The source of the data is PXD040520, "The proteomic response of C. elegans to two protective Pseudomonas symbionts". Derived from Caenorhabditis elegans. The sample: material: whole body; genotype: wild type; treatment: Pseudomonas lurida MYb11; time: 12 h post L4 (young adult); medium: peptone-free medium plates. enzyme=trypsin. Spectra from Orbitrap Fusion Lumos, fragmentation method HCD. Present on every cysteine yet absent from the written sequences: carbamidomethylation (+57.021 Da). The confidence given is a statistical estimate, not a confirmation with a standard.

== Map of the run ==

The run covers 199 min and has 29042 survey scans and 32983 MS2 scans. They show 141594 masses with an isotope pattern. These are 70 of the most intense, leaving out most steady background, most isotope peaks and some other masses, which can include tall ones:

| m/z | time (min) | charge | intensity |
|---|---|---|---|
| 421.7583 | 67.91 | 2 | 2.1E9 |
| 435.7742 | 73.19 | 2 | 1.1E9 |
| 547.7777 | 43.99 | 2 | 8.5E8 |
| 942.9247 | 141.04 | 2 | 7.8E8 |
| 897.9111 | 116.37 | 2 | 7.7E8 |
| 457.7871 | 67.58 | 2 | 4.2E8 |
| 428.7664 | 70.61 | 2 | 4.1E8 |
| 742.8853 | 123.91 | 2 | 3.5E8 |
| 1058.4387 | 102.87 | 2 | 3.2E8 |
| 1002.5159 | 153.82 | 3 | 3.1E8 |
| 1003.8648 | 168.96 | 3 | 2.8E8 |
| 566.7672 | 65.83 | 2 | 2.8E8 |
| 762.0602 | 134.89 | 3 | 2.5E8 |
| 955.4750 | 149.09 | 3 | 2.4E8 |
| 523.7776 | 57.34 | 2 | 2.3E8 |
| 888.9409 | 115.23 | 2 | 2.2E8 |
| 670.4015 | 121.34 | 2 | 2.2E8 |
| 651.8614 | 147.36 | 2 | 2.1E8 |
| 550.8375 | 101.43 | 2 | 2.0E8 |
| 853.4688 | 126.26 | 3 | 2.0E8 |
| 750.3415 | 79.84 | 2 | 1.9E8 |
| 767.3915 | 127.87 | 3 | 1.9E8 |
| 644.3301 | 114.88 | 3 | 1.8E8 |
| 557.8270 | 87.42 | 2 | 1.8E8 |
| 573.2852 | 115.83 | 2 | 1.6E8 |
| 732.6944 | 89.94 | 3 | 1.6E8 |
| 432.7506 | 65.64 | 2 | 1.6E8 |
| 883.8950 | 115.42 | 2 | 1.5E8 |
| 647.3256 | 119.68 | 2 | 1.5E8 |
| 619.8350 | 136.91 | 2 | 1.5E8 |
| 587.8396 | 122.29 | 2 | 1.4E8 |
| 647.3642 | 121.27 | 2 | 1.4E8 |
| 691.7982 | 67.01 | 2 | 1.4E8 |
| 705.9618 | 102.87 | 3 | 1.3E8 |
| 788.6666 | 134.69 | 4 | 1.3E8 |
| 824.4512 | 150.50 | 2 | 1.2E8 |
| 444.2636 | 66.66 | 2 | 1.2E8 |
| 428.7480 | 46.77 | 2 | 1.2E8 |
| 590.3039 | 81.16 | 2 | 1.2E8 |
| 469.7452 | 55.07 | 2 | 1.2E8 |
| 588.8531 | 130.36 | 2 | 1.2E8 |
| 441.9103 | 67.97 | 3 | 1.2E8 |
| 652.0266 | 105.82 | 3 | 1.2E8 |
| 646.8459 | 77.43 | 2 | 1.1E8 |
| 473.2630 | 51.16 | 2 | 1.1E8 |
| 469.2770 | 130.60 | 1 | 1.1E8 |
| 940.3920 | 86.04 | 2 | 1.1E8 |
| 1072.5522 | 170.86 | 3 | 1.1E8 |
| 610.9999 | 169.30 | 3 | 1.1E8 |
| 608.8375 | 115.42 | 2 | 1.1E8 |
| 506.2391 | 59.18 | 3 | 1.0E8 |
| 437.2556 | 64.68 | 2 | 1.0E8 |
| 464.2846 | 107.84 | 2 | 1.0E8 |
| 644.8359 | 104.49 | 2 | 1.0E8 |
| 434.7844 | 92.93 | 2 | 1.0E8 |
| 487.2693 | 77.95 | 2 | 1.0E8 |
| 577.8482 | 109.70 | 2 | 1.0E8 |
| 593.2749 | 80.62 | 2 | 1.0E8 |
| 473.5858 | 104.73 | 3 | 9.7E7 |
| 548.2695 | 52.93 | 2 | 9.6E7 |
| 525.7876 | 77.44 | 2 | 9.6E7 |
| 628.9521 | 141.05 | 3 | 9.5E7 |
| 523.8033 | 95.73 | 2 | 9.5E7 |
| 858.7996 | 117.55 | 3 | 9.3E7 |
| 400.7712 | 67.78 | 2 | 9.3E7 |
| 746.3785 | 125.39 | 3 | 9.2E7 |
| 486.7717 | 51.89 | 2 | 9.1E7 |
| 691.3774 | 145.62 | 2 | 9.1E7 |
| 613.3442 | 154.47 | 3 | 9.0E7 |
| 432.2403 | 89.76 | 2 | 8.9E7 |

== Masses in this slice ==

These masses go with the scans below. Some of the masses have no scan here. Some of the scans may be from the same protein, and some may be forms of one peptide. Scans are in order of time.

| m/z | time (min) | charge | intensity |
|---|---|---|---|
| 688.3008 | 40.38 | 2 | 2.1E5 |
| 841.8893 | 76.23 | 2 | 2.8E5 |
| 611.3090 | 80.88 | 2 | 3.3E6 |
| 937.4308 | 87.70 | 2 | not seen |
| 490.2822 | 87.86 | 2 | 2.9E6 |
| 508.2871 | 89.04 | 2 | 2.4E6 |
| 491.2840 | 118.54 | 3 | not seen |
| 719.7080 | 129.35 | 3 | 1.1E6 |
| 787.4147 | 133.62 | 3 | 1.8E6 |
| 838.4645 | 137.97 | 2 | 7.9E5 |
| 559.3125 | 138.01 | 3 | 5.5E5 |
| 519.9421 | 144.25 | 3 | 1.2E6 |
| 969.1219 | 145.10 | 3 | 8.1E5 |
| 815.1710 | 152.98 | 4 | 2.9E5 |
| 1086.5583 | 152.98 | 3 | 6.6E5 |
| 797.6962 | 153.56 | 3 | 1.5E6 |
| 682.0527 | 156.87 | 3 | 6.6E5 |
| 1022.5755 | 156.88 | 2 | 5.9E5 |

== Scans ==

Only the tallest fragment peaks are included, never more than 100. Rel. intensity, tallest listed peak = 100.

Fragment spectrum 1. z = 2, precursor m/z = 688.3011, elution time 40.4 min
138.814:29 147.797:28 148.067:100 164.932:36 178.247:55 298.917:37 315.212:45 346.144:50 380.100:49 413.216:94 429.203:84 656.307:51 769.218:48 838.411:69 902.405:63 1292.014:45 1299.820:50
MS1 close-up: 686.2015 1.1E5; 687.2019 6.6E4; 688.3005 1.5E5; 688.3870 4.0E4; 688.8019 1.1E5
Best candidate: (pyro)-QYAQDM(ox)QVHEK
P(correct): 0.90
From: ABC transporter domain-containing protein (abcf-1, Q19554)
What each peak is:
- 346.14: b3
- 413.22: y3
- 838.41: y7-CH4SO
- 902.41: y7

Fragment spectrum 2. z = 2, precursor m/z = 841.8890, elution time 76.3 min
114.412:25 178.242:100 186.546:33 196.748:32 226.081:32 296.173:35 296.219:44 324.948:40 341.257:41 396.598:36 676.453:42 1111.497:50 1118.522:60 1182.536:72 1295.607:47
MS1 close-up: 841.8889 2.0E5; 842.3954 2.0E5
Best candidate: TGTQLAQM(ox)ENSMDIK
P(correct): 0.40
Close rivals: TGTQLAQMENSM(ox)DIK - 0.20
The site of the modification is ambiguous.
From: ABC transporter domain-containing protein (abcf-1, Q19554), if the peptide is right
What each peak is for the leading candidate:
- 1111.50: y9
- 1118.52: y10-CH4SO
- 1182.54: y10
- 1295.61: y11

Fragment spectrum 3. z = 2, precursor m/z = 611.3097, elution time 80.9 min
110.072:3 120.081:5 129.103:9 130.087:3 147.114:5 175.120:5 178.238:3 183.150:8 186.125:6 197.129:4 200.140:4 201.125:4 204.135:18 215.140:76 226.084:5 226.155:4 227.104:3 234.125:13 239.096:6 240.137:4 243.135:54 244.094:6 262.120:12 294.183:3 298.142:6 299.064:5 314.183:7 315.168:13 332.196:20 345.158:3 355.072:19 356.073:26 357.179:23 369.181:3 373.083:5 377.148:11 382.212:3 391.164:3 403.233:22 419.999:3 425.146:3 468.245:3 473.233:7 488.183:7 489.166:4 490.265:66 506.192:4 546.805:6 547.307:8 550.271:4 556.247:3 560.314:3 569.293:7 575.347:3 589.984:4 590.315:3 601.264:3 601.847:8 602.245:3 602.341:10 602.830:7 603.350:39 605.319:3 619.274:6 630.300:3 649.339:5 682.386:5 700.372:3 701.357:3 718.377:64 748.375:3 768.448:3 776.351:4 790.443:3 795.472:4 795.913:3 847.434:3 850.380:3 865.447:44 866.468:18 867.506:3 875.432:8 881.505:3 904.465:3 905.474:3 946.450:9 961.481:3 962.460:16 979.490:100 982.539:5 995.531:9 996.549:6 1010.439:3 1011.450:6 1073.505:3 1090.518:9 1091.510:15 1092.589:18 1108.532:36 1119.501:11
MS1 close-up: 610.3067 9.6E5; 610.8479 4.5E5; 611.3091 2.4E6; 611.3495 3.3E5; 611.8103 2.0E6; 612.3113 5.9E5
Best candidate: IENFDISAQGK
P(correct): 0.99
From: ABC transporter domain-containing protein (abcf-1, Q19554)
What each peak is:
- 120.08: F immonium
- 129.10: y1-H2O
- 130.09: y1-NH3
- 147.11: y1
- 186.13: y2-H2O
- 201.13: internal IS
- 204.14: y2
- 215.14: a2
- 226.08: internal EN-H2O
- 234.13: internal NF-CO
- 243.14: b2
- 244.09: internal EN
- 262.12: internal NF
- 314.18: y3-H2O
- 315.17: y3-NH3
- 332.20: y3
- 357.18: b3
- 377.15: internal NFD
- 391.16: internal ENF
- 403.23: y4
- 490.27: y5
- 506.19: internal ENFD
- 601.26: b5-H2O
- 602.25: b5-NH3
- 603.35: y6
- 619.27: b5
- 700.37: y7-H2O
- 701.36: y7-NH3
- 718.38: y7
- 847.43: y8-H2O
- 865.45: y8
- 961.48: y9-H2O
- 962.46: y9-NH3
- 979.49: y9
- 1090.52: y10-H2O
- 1091.51: y10-NH3
- 1108.53: y10

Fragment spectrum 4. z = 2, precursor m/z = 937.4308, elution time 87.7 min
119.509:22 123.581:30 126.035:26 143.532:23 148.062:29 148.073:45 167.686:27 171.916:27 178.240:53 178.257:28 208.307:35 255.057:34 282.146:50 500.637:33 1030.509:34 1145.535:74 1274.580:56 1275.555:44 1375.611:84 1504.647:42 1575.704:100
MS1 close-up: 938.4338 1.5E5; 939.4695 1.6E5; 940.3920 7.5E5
Best candidate: QAVAETEDSYSQLYNR
P(correct): 0.90
From: Signal recognition particle subunit SRP72 (srpa-72, P91240)
What each peak is:
- 282.15: b3-NH3
- 1030.51: y8
- 1145.54: y9
- 1274.58: y10
- 1375.61: y11
- 1504.65: y12
- 1575.70: y13

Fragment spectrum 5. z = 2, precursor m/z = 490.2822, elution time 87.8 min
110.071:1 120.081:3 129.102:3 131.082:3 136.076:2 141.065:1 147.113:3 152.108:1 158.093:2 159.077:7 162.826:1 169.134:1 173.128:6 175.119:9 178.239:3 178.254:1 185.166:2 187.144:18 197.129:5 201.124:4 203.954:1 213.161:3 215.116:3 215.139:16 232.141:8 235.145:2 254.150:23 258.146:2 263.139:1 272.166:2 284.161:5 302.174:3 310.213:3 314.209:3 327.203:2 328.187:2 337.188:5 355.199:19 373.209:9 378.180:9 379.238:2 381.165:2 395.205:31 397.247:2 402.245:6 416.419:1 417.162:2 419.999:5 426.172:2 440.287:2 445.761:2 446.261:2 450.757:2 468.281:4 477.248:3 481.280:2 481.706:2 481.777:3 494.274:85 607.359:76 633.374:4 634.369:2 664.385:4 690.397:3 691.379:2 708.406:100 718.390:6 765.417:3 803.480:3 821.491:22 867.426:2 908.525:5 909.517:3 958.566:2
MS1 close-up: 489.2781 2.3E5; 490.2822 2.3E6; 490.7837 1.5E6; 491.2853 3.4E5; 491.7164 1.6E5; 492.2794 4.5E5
Best candidate: ASLTIVYGR
P(correct): 0.99
From: ABC transporter domain-containing protein (abcf-1, Q19554)
What each peak is:
- 131.08: a2
- 136.08: Y immonium
- 141.07: b2-H2O
- 158.09: y1-NH3
- 159.08: b2
- 173.13: internal SL-CO
- 175.12: y1
- 185.17: internal IV-CO
- 187.14: internal LT-CO
- 197.13: internal LT-H2O
- 201.12: internal SL
- 213.16: internal IV
- 215.12: y2-NH3
- 215.14: internal LT
- 232.14: y2
- 235.15: internal VY-CO
- 254.15: b3-H2O
- 263.14: internal VY
- 284.16: internal SLT-H2O
- 302.17: internal SLT
- 314.21: internal TIV
- 355.20: b4-H2O
- 373.21: b4
- 378.18: y3-NH3
- 395.21: y3
- 402.25: y7-H2O++
- 445.76: y8-H2O++
- 446.26: y8-H2O++ isotope
- 468.28: b5-H2O
- 477.25: y4-NH3
- 481.28: precursor-H2O++
- 494.27: y4
- 607.36: y5
- 690.40: y6-H2O
- 691.38: y6-NH3
- 708.41: y6
- 803.48: y7-H2O
- 821.49: y7
- 908.53: y8

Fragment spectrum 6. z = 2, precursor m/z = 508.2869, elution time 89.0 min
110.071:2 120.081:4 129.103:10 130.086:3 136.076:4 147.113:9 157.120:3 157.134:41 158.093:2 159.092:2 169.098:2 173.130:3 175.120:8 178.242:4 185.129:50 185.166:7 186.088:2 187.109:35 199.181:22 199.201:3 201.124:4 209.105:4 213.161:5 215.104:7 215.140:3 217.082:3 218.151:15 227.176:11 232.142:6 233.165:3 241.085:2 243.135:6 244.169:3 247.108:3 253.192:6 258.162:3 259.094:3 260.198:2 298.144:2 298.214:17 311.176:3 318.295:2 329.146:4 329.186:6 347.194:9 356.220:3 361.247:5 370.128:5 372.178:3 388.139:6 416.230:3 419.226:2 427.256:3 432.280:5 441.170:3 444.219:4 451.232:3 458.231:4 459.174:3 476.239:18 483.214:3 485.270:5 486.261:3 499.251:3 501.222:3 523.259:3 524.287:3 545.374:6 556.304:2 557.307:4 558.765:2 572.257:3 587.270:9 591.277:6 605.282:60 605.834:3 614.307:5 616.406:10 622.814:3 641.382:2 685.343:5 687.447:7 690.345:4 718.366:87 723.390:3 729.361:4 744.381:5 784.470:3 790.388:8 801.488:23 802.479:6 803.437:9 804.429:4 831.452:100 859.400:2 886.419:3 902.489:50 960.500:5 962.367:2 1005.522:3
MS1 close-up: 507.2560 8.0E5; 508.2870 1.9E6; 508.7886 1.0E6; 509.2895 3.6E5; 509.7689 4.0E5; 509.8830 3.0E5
Best candidate: LALLEEEAK
P(correct): 0.99
From: ABC transporter domain-containing protein (abcf-1, Q19554)
What each peak is:
- 129.10: y1-H2O
- 130.09: y1-NH3
- 147.11: y1
- 157.13: a2
- 185.13: b2
- 199.18: internal LL-CO
- 201.12: y2-NH3
- 215.14: internal LE-CO
- 218.15: y2
- 227.18: internal LL
- 241.09: internal EE-H2O
- 243.14: internal LE
- 259.09: internal EE
- 298.21: b3
- 329.19: y3-H2O
- 347.19: y3
- 356.22: internal LLE
- 370.13: internal EEE-H2O
- 372.18: internal LEE
- 388.14: internal EEE
- 416.23: y7++
- 427.26: internal ALLE
- 458.23: y4-H2O
- 459.17: internal EEEA
- 476.24: y4
- 501.22: internal LEEE
- 587.27: y5-H2O
- 605.28: y5
- 718.37: y6
- 831.45: y7
- 902.49: y8

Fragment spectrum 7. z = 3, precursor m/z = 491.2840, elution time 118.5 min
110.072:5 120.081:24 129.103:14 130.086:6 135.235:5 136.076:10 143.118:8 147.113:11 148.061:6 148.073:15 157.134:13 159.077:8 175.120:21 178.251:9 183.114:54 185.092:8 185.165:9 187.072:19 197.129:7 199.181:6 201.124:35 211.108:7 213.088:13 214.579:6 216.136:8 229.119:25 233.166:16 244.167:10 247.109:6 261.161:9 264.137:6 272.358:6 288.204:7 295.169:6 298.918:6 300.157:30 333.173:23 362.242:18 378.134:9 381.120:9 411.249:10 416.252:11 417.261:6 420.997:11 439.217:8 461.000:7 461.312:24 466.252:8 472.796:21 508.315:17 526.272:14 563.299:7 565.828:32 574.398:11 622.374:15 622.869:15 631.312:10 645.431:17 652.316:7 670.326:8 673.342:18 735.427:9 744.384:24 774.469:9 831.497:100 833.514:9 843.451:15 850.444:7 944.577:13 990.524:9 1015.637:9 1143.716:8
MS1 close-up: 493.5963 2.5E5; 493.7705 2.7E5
Best candidate: EVLDALGEALVSKK
P(correct): 0.99
From: ABC transporter domain-containing protein (abcf-1, Q19554)
What each peak is:
- 129.10: y1-H2O
- 130.09: y1-NH3
- 147.11: y1
- 201.12: a2
- 211.11: b2-H2O
- 229.12: b2
- 300.16: internal LDA
- 362.24: y3
- 416.25: y8++
- 439.22: b4-H2O
- 461.31: y4
- 472.80: y9++
- 508.32: y10++
- 565.83: y11++
- 574.40: y5
- 622.37: y12++
- 645.43: y6
- 774.47: y7
- 831.50: y8
- 944.58: y9

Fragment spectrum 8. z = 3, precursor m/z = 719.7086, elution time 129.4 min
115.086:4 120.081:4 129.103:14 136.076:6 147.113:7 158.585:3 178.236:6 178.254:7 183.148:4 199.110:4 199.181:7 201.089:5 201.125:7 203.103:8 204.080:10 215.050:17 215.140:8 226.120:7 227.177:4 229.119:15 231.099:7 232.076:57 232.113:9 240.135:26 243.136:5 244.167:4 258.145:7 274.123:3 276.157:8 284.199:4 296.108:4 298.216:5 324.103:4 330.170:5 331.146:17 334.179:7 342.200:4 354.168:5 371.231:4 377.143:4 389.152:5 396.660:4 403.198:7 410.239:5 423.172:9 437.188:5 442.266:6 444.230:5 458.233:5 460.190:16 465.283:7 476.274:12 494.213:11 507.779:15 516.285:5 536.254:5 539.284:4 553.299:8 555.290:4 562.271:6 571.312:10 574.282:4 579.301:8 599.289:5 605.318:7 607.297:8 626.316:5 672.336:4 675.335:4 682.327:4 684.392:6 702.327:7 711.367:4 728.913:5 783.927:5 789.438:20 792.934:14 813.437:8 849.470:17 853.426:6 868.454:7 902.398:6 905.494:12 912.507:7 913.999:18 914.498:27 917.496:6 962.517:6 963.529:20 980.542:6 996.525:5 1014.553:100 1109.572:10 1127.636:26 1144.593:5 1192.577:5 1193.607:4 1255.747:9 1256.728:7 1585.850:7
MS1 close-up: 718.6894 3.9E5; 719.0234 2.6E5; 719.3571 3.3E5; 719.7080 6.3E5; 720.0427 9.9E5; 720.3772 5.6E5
Best candidate: ACVEIEAEKLPQALESLEK
P(correct): 0.99
From: Signal recognition particle subunit SRP72 (srpa-72, P91240)
What each peak is:
- 129.10: y1-H2O
- 147.11: y1
- 201.09: internal EA
- 201.13: internal SL
- 204.08: a2
- 215.14: internal EI-CO
- 226.12: internal PQ
- 229.12: internal VE
- 232.08: b2
- 243.14: internal EI
- 258.15: y2-H2O
- 276.16: y2
- 330.17: internal LES
- 331.15: b3
- 371.23: y3-H2O
- 389.15: internal CVE
- 410.24: internal LPQA
- 442.27: internal AEKL
- 460.19: b4
- 476.27: y4
- 507.78: y9++
- 539.28: internal PQALE
- 605.32: y5
- 626.32: internal PQALES
- 711.37: b13-H2O++
- 783.93: y14-H2O++
- 789.44: y7
- 792.93: y14++
- 849.47: y15++
- 902.40: b8
- 914.00: y16++
- 914.50: y16++ isotope
- 917.50: y8
- 963.53: y17++
- 1014.55: y9
- 1127.64: y10

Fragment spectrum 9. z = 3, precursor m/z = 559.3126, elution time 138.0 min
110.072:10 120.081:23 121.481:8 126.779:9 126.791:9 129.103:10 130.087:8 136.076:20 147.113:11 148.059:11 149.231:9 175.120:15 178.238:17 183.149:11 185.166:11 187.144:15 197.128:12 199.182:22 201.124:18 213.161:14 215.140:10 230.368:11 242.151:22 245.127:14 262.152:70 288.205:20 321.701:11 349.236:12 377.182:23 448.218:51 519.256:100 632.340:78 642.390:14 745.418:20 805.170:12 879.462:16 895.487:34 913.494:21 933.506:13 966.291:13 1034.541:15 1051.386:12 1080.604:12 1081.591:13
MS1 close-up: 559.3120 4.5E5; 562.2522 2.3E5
Best candidate: LGASSLLTSTLIAADSR
P(correct): 0.99
From: Signal recognition particle subunit SRP72 (srpa-72, P91240)
What each peak is:
- 175.12: y1
- 187.14: internal LT-CO
- 197.13: internal LT-H2O
- 201.12: internal SL
- 215.14: internal LT
- 242.15: b3
- 245.13: y2-NH3
- 262.15: y2
- 377.18: y3
- 448.22: y4
- 519.26: y5
- 632.34: y6
- 642.39: b7
- 745.42: y7
- 933.51: y9

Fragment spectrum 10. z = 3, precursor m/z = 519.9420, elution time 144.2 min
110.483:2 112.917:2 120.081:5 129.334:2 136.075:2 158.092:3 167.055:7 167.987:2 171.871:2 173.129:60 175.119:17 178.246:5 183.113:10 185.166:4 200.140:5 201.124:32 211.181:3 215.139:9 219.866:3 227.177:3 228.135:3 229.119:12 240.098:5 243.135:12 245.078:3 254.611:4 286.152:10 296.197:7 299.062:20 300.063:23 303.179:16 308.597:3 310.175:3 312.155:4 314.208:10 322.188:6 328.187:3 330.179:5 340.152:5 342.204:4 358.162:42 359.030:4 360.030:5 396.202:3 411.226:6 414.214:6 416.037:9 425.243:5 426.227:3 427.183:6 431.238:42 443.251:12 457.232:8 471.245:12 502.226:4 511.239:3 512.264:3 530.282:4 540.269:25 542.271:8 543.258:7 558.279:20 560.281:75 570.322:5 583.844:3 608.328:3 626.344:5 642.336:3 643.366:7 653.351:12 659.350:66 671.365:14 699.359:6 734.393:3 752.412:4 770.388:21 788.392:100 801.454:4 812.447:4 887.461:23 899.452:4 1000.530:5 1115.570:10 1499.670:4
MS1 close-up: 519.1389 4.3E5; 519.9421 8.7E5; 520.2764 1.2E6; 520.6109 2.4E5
Best candidate: SILEDLVEVEQQR
P(correct): 0.99
From: Signal recognition particle subunit SRP72 (srpa-72, P91240)
What each peak is:
- 158.09: y1-NH3
- 173.13: a2
- 175.12: y1
- 183.11: b2-H2O
- 201.12: b2
- 215.14: internal LE-CO
- 227.18: internal IL
- 229.12: internal DL
- 243.14: internal LE
- 245.08: internal ED
- 286.15: y2-NH3
- 296.20: b3-H2O
- 303.18: y2
- 314.21: b3
- 328.19: internal DLV
- 330.18: y5++
- 340.15: internal LED-H2O
- 342.20: internal LVE
- 358.16: internal LED
- 414.21: y3-NH3
- 425.24: b4-H2O
- 431.24: y3
- 443.25: b4
- 457.23: internal EDLV
- 471.25: internal ILED
- 530.28: a5
- 540.27: b5-H2O
- 542.27: y4-H2O
- 543.26: y4-NH3
- 558.28: b5
- 560.28: y4
- 643.37: a6
- 653.35: b6-H2O
- 659.35: y5
- 671.37: b6
- 770.39: y6-H2O
- 788.39: y6
- 887.46: y7
- 1115.57: y9

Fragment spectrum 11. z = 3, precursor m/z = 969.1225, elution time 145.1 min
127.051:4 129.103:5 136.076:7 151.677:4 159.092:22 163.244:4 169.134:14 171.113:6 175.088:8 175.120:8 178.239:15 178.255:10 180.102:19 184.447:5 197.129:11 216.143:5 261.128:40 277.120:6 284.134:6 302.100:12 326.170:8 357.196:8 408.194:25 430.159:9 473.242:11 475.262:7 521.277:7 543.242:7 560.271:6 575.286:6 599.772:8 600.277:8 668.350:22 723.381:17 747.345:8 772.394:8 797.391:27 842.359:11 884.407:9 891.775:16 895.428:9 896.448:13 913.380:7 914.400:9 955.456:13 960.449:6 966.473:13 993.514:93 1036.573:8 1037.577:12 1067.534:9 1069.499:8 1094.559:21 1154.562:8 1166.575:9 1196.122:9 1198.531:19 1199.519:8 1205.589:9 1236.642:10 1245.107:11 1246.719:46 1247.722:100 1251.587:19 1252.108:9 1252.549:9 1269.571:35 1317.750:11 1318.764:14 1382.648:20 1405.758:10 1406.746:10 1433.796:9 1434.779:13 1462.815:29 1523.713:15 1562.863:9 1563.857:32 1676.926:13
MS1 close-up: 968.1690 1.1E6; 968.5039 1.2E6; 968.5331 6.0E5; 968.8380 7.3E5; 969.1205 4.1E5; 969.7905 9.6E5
Best candidate: IGWFDQHANEALN(deam)GEQTPVEFLCTK
P(correct): 0.85
Close rivals: IGWFDQHANEALNGEQ(deam)TPVEFLCTK - 0.05
From: ABC transporter domain-containing protein (abcf-1, Q19554)
What each peak is for the leading candidate:
- 129.10: y1-H2O
- 159.09: W immonium
- 171.11: b2
- 302.10: internal N(deam)GE
- 326.17: y5-NH3++
- 357.20: b3
- 408.19: y3
- 430.16: internal N(deam)GEQ
- 473.24: internal PVEF
- 521.28: y4
- 599.77: b10++
- 600.28: b10++ isotope
- 668.35: y5
- 747.35: b6
- 797.39: y6
- 884.41: b7
- 896.45: y7
- 955.46: b8
- 993.51: y8
- 1069.50: b9
- 1094.56: y9
- 1198.53: b10
- 1205.59: y10-NH3
- 1252.55: b11-NH3
- 1269.57: b11
- 1382.65: b12
- 1523.71: y13

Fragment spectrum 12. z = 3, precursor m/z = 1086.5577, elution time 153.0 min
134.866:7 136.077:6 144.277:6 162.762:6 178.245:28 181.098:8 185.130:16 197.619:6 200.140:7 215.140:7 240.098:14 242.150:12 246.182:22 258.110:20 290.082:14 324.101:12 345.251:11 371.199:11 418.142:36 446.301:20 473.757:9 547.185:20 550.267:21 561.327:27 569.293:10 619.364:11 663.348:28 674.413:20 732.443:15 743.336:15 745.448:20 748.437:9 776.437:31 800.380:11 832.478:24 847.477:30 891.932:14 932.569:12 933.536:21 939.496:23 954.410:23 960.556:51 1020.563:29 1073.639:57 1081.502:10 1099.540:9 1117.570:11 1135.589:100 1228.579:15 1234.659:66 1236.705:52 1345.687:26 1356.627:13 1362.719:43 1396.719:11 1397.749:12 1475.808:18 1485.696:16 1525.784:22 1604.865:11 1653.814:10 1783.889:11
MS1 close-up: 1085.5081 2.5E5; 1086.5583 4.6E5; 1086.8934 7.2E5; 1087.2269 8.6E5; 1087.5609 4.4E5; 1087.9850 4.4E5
Best candidate: LAIPSHIDLLYCEQEIQVDSTSAIDTVVK
P(correct): 0.99
From: ABC transporter domain-containing protein (abcf-1, Q19554)
What each peak is:
- 136.08: Y immonium
- 185.13: b2
- 215.14: y4-NH3++
- 240.10: internal EQ-H2O
- 242.15: internal IQ
- 246.18: y2
- 258.11: internal EQ
- 290.08: internal CE
- 324.10: internal YC
- 345.25: y3
- 418.14: internal CEQ
- 446.30: y4
- 547.19: internal CEQE
- 550.27: internal PSHID
- 561.33: y5
- 619.36: b6
- 663.35: internal PSHIDL
- 674.41: y6
- 732.44: b7
- 745.45: y7
- 832.48: y8
- 847.48: b8
- 933.54: y9
- 960.56: b9
- 1020.56: y10
- 1073.64: b10
- 1117.57: y11-H2O
- 1135.59: y11
- 1234.66: y12
- 1236.71: b11
- 1345.69: y13-NH3
- 1362.72: y13
- 1475.81: y14
- 1525.78: b13

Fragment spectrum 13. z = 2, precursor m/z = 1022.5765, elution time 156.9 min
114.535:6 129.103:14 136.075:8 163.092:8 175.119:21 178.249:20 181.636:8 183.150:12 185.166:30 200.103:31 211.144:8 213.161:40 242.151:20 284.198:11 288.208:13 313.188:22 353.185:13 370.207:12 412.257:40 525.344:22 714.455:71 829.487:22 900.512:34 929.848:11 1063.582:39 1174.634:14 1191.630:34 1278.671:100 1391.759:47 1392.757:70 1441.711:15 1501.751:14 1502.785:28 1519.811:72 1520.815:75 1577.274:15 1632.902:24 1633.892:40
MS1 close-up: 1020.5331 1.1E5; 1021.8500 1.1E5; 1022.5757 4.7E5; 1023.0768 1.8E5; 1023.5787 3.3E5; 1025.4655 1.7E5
Best candidate: LVAQIQLSQYADALELIR
P(correct): 0.99
From: Signal recognition particle subunit SRP72 (srpa-72, P91240)
What each peak is:
- 136.08: Y immonium
- 175.12: y1
- 185.17: a2
- 200.10: internal AQ
- 213.16: b2
- 242.15: internal QI
- 284.20: b3
- 313.19: internal AQI
- 412.26: b4
- 525.34: b5
- 714.46: y6
- 829.49: y7
- 900.51: y8
- 1063.58: y9
- 1278.67: y11
- 1391.76: y12
- 1392.76: y12 isotope
- 1502.79: y13-NH3
- 1519.81: y13
- 1520.82: y13 isotope
- 1632.90: y14
- 1633.89: y14 isotope

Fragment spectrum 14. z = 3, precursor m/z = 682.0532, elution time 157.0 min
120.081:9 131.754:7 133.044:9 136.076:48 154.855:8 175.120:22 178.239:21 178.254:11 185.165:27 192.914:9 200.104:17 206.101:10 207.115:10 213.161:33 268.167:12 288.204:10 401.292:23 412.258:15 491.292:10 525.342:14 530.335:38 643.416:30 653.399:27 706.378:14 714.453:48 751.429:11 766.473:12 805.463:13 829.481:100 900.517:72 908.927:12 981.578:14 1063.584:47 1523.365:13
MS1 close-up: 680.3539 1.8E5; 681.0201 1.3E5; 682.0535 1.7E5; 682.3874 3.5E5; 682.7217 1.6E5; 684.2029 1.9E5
Same neutral mass as scan 13, in a different charge state and at about the same time. Recurring here: that scan's b2, b4, b5, y1, y6, y7, y8 and y9.
Best candidate: LVAQIQLSQYADALELIR
P(correct): 0.99
From: Signal recognition particle subunit SRP72 (srpa-72, P91240)
What each peak is:
- 136.08: Y immonium
- 175.12: y1
- 185.17: a2
- 200.10: internal AQ
- 213.16: b2
- 288.20: y2
- 401.29: y3
- 412.26: b4
- 525.34: b5
- 530.34: y4
- 643.42: y5
- 653.40: b6
- 714.45: y6
- 829.48: y7
- 900.52: y8
- 981.58: b9
- 1063.58: y9

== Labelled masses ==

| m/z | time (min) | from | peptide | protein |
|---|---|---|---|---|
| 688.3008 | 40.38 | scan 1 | (pyro)-QYAQDM(ox)QVHEK | abcf-1 |
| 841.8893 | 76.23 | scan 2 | TGTQLAQM(ox)ENSMDIK (only a guess) | abcf-1, if the peptide is right |
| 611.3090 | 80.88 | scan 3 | IENFDISAQGK | abcf-1 |
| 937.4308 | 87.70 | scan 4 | QAVAETEDSYSQLYNR | srpa-72 |
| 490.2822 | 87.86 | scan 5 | ASLTIVYGR | abcf-1 |
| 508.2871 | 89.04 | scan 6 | LALLEEEAK | abcf-1 |
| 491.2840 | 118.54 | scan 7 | EVLDALGEALVSKK | abcf-1 |
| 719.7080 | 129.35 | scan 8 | ACVEIEAEKLPQALESLEK | srpa-72 |
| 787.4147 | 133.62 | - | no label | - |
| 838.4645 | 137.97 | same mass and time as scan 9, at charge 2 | LGASSLLTSTLIAADSR | srpa-72 |
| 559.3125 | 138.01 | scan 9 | LGASSLLTSTLIAADSR | srpa-72 |
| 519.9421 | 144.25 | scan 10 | SILEDLVEVEQQR | srpa-72 |
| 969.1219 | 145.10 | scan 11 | IGWFDQHANEALN(deam)GEQTPVEFLCTK | abcf-1 |
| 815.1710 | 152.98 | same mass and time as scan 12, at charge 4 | LAIPSHIDLLYCEQEIQVDSTSAIDTVVK | abcf-1 |
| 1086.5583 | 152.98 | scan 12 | LAIPSHIDLLYCEQEIQVDSTSAIDTVVK | abcf-1 |
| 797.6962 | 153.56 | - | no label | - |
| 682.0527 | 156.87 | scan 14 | LVAQIQLSQYADALELIR | srpa-72 |
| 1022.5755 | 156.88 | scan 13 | LVAQIQLSQYADALELIR | srpa-72 |

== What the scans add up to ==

- Scans 1, 3, 5, 6, 7, 11 and 12: 7 peptides of ABC transporter domain-containing protein (abcf-1, Q19554). These scans cover residues 82-92, 98-106, 130-158, 164-172, 315-325, 469-493 and 609-622 of its 622 residues. Scan 2 may belong here too.
- Scans 4, 8, 9, 10, 13 and 14: 5 peptides of Signal recognition particle subunit SRP72 (srpa-72, P91240). These scans cover residues 50-67, 162-196, 391-407 and 430-442 of its 635 residues.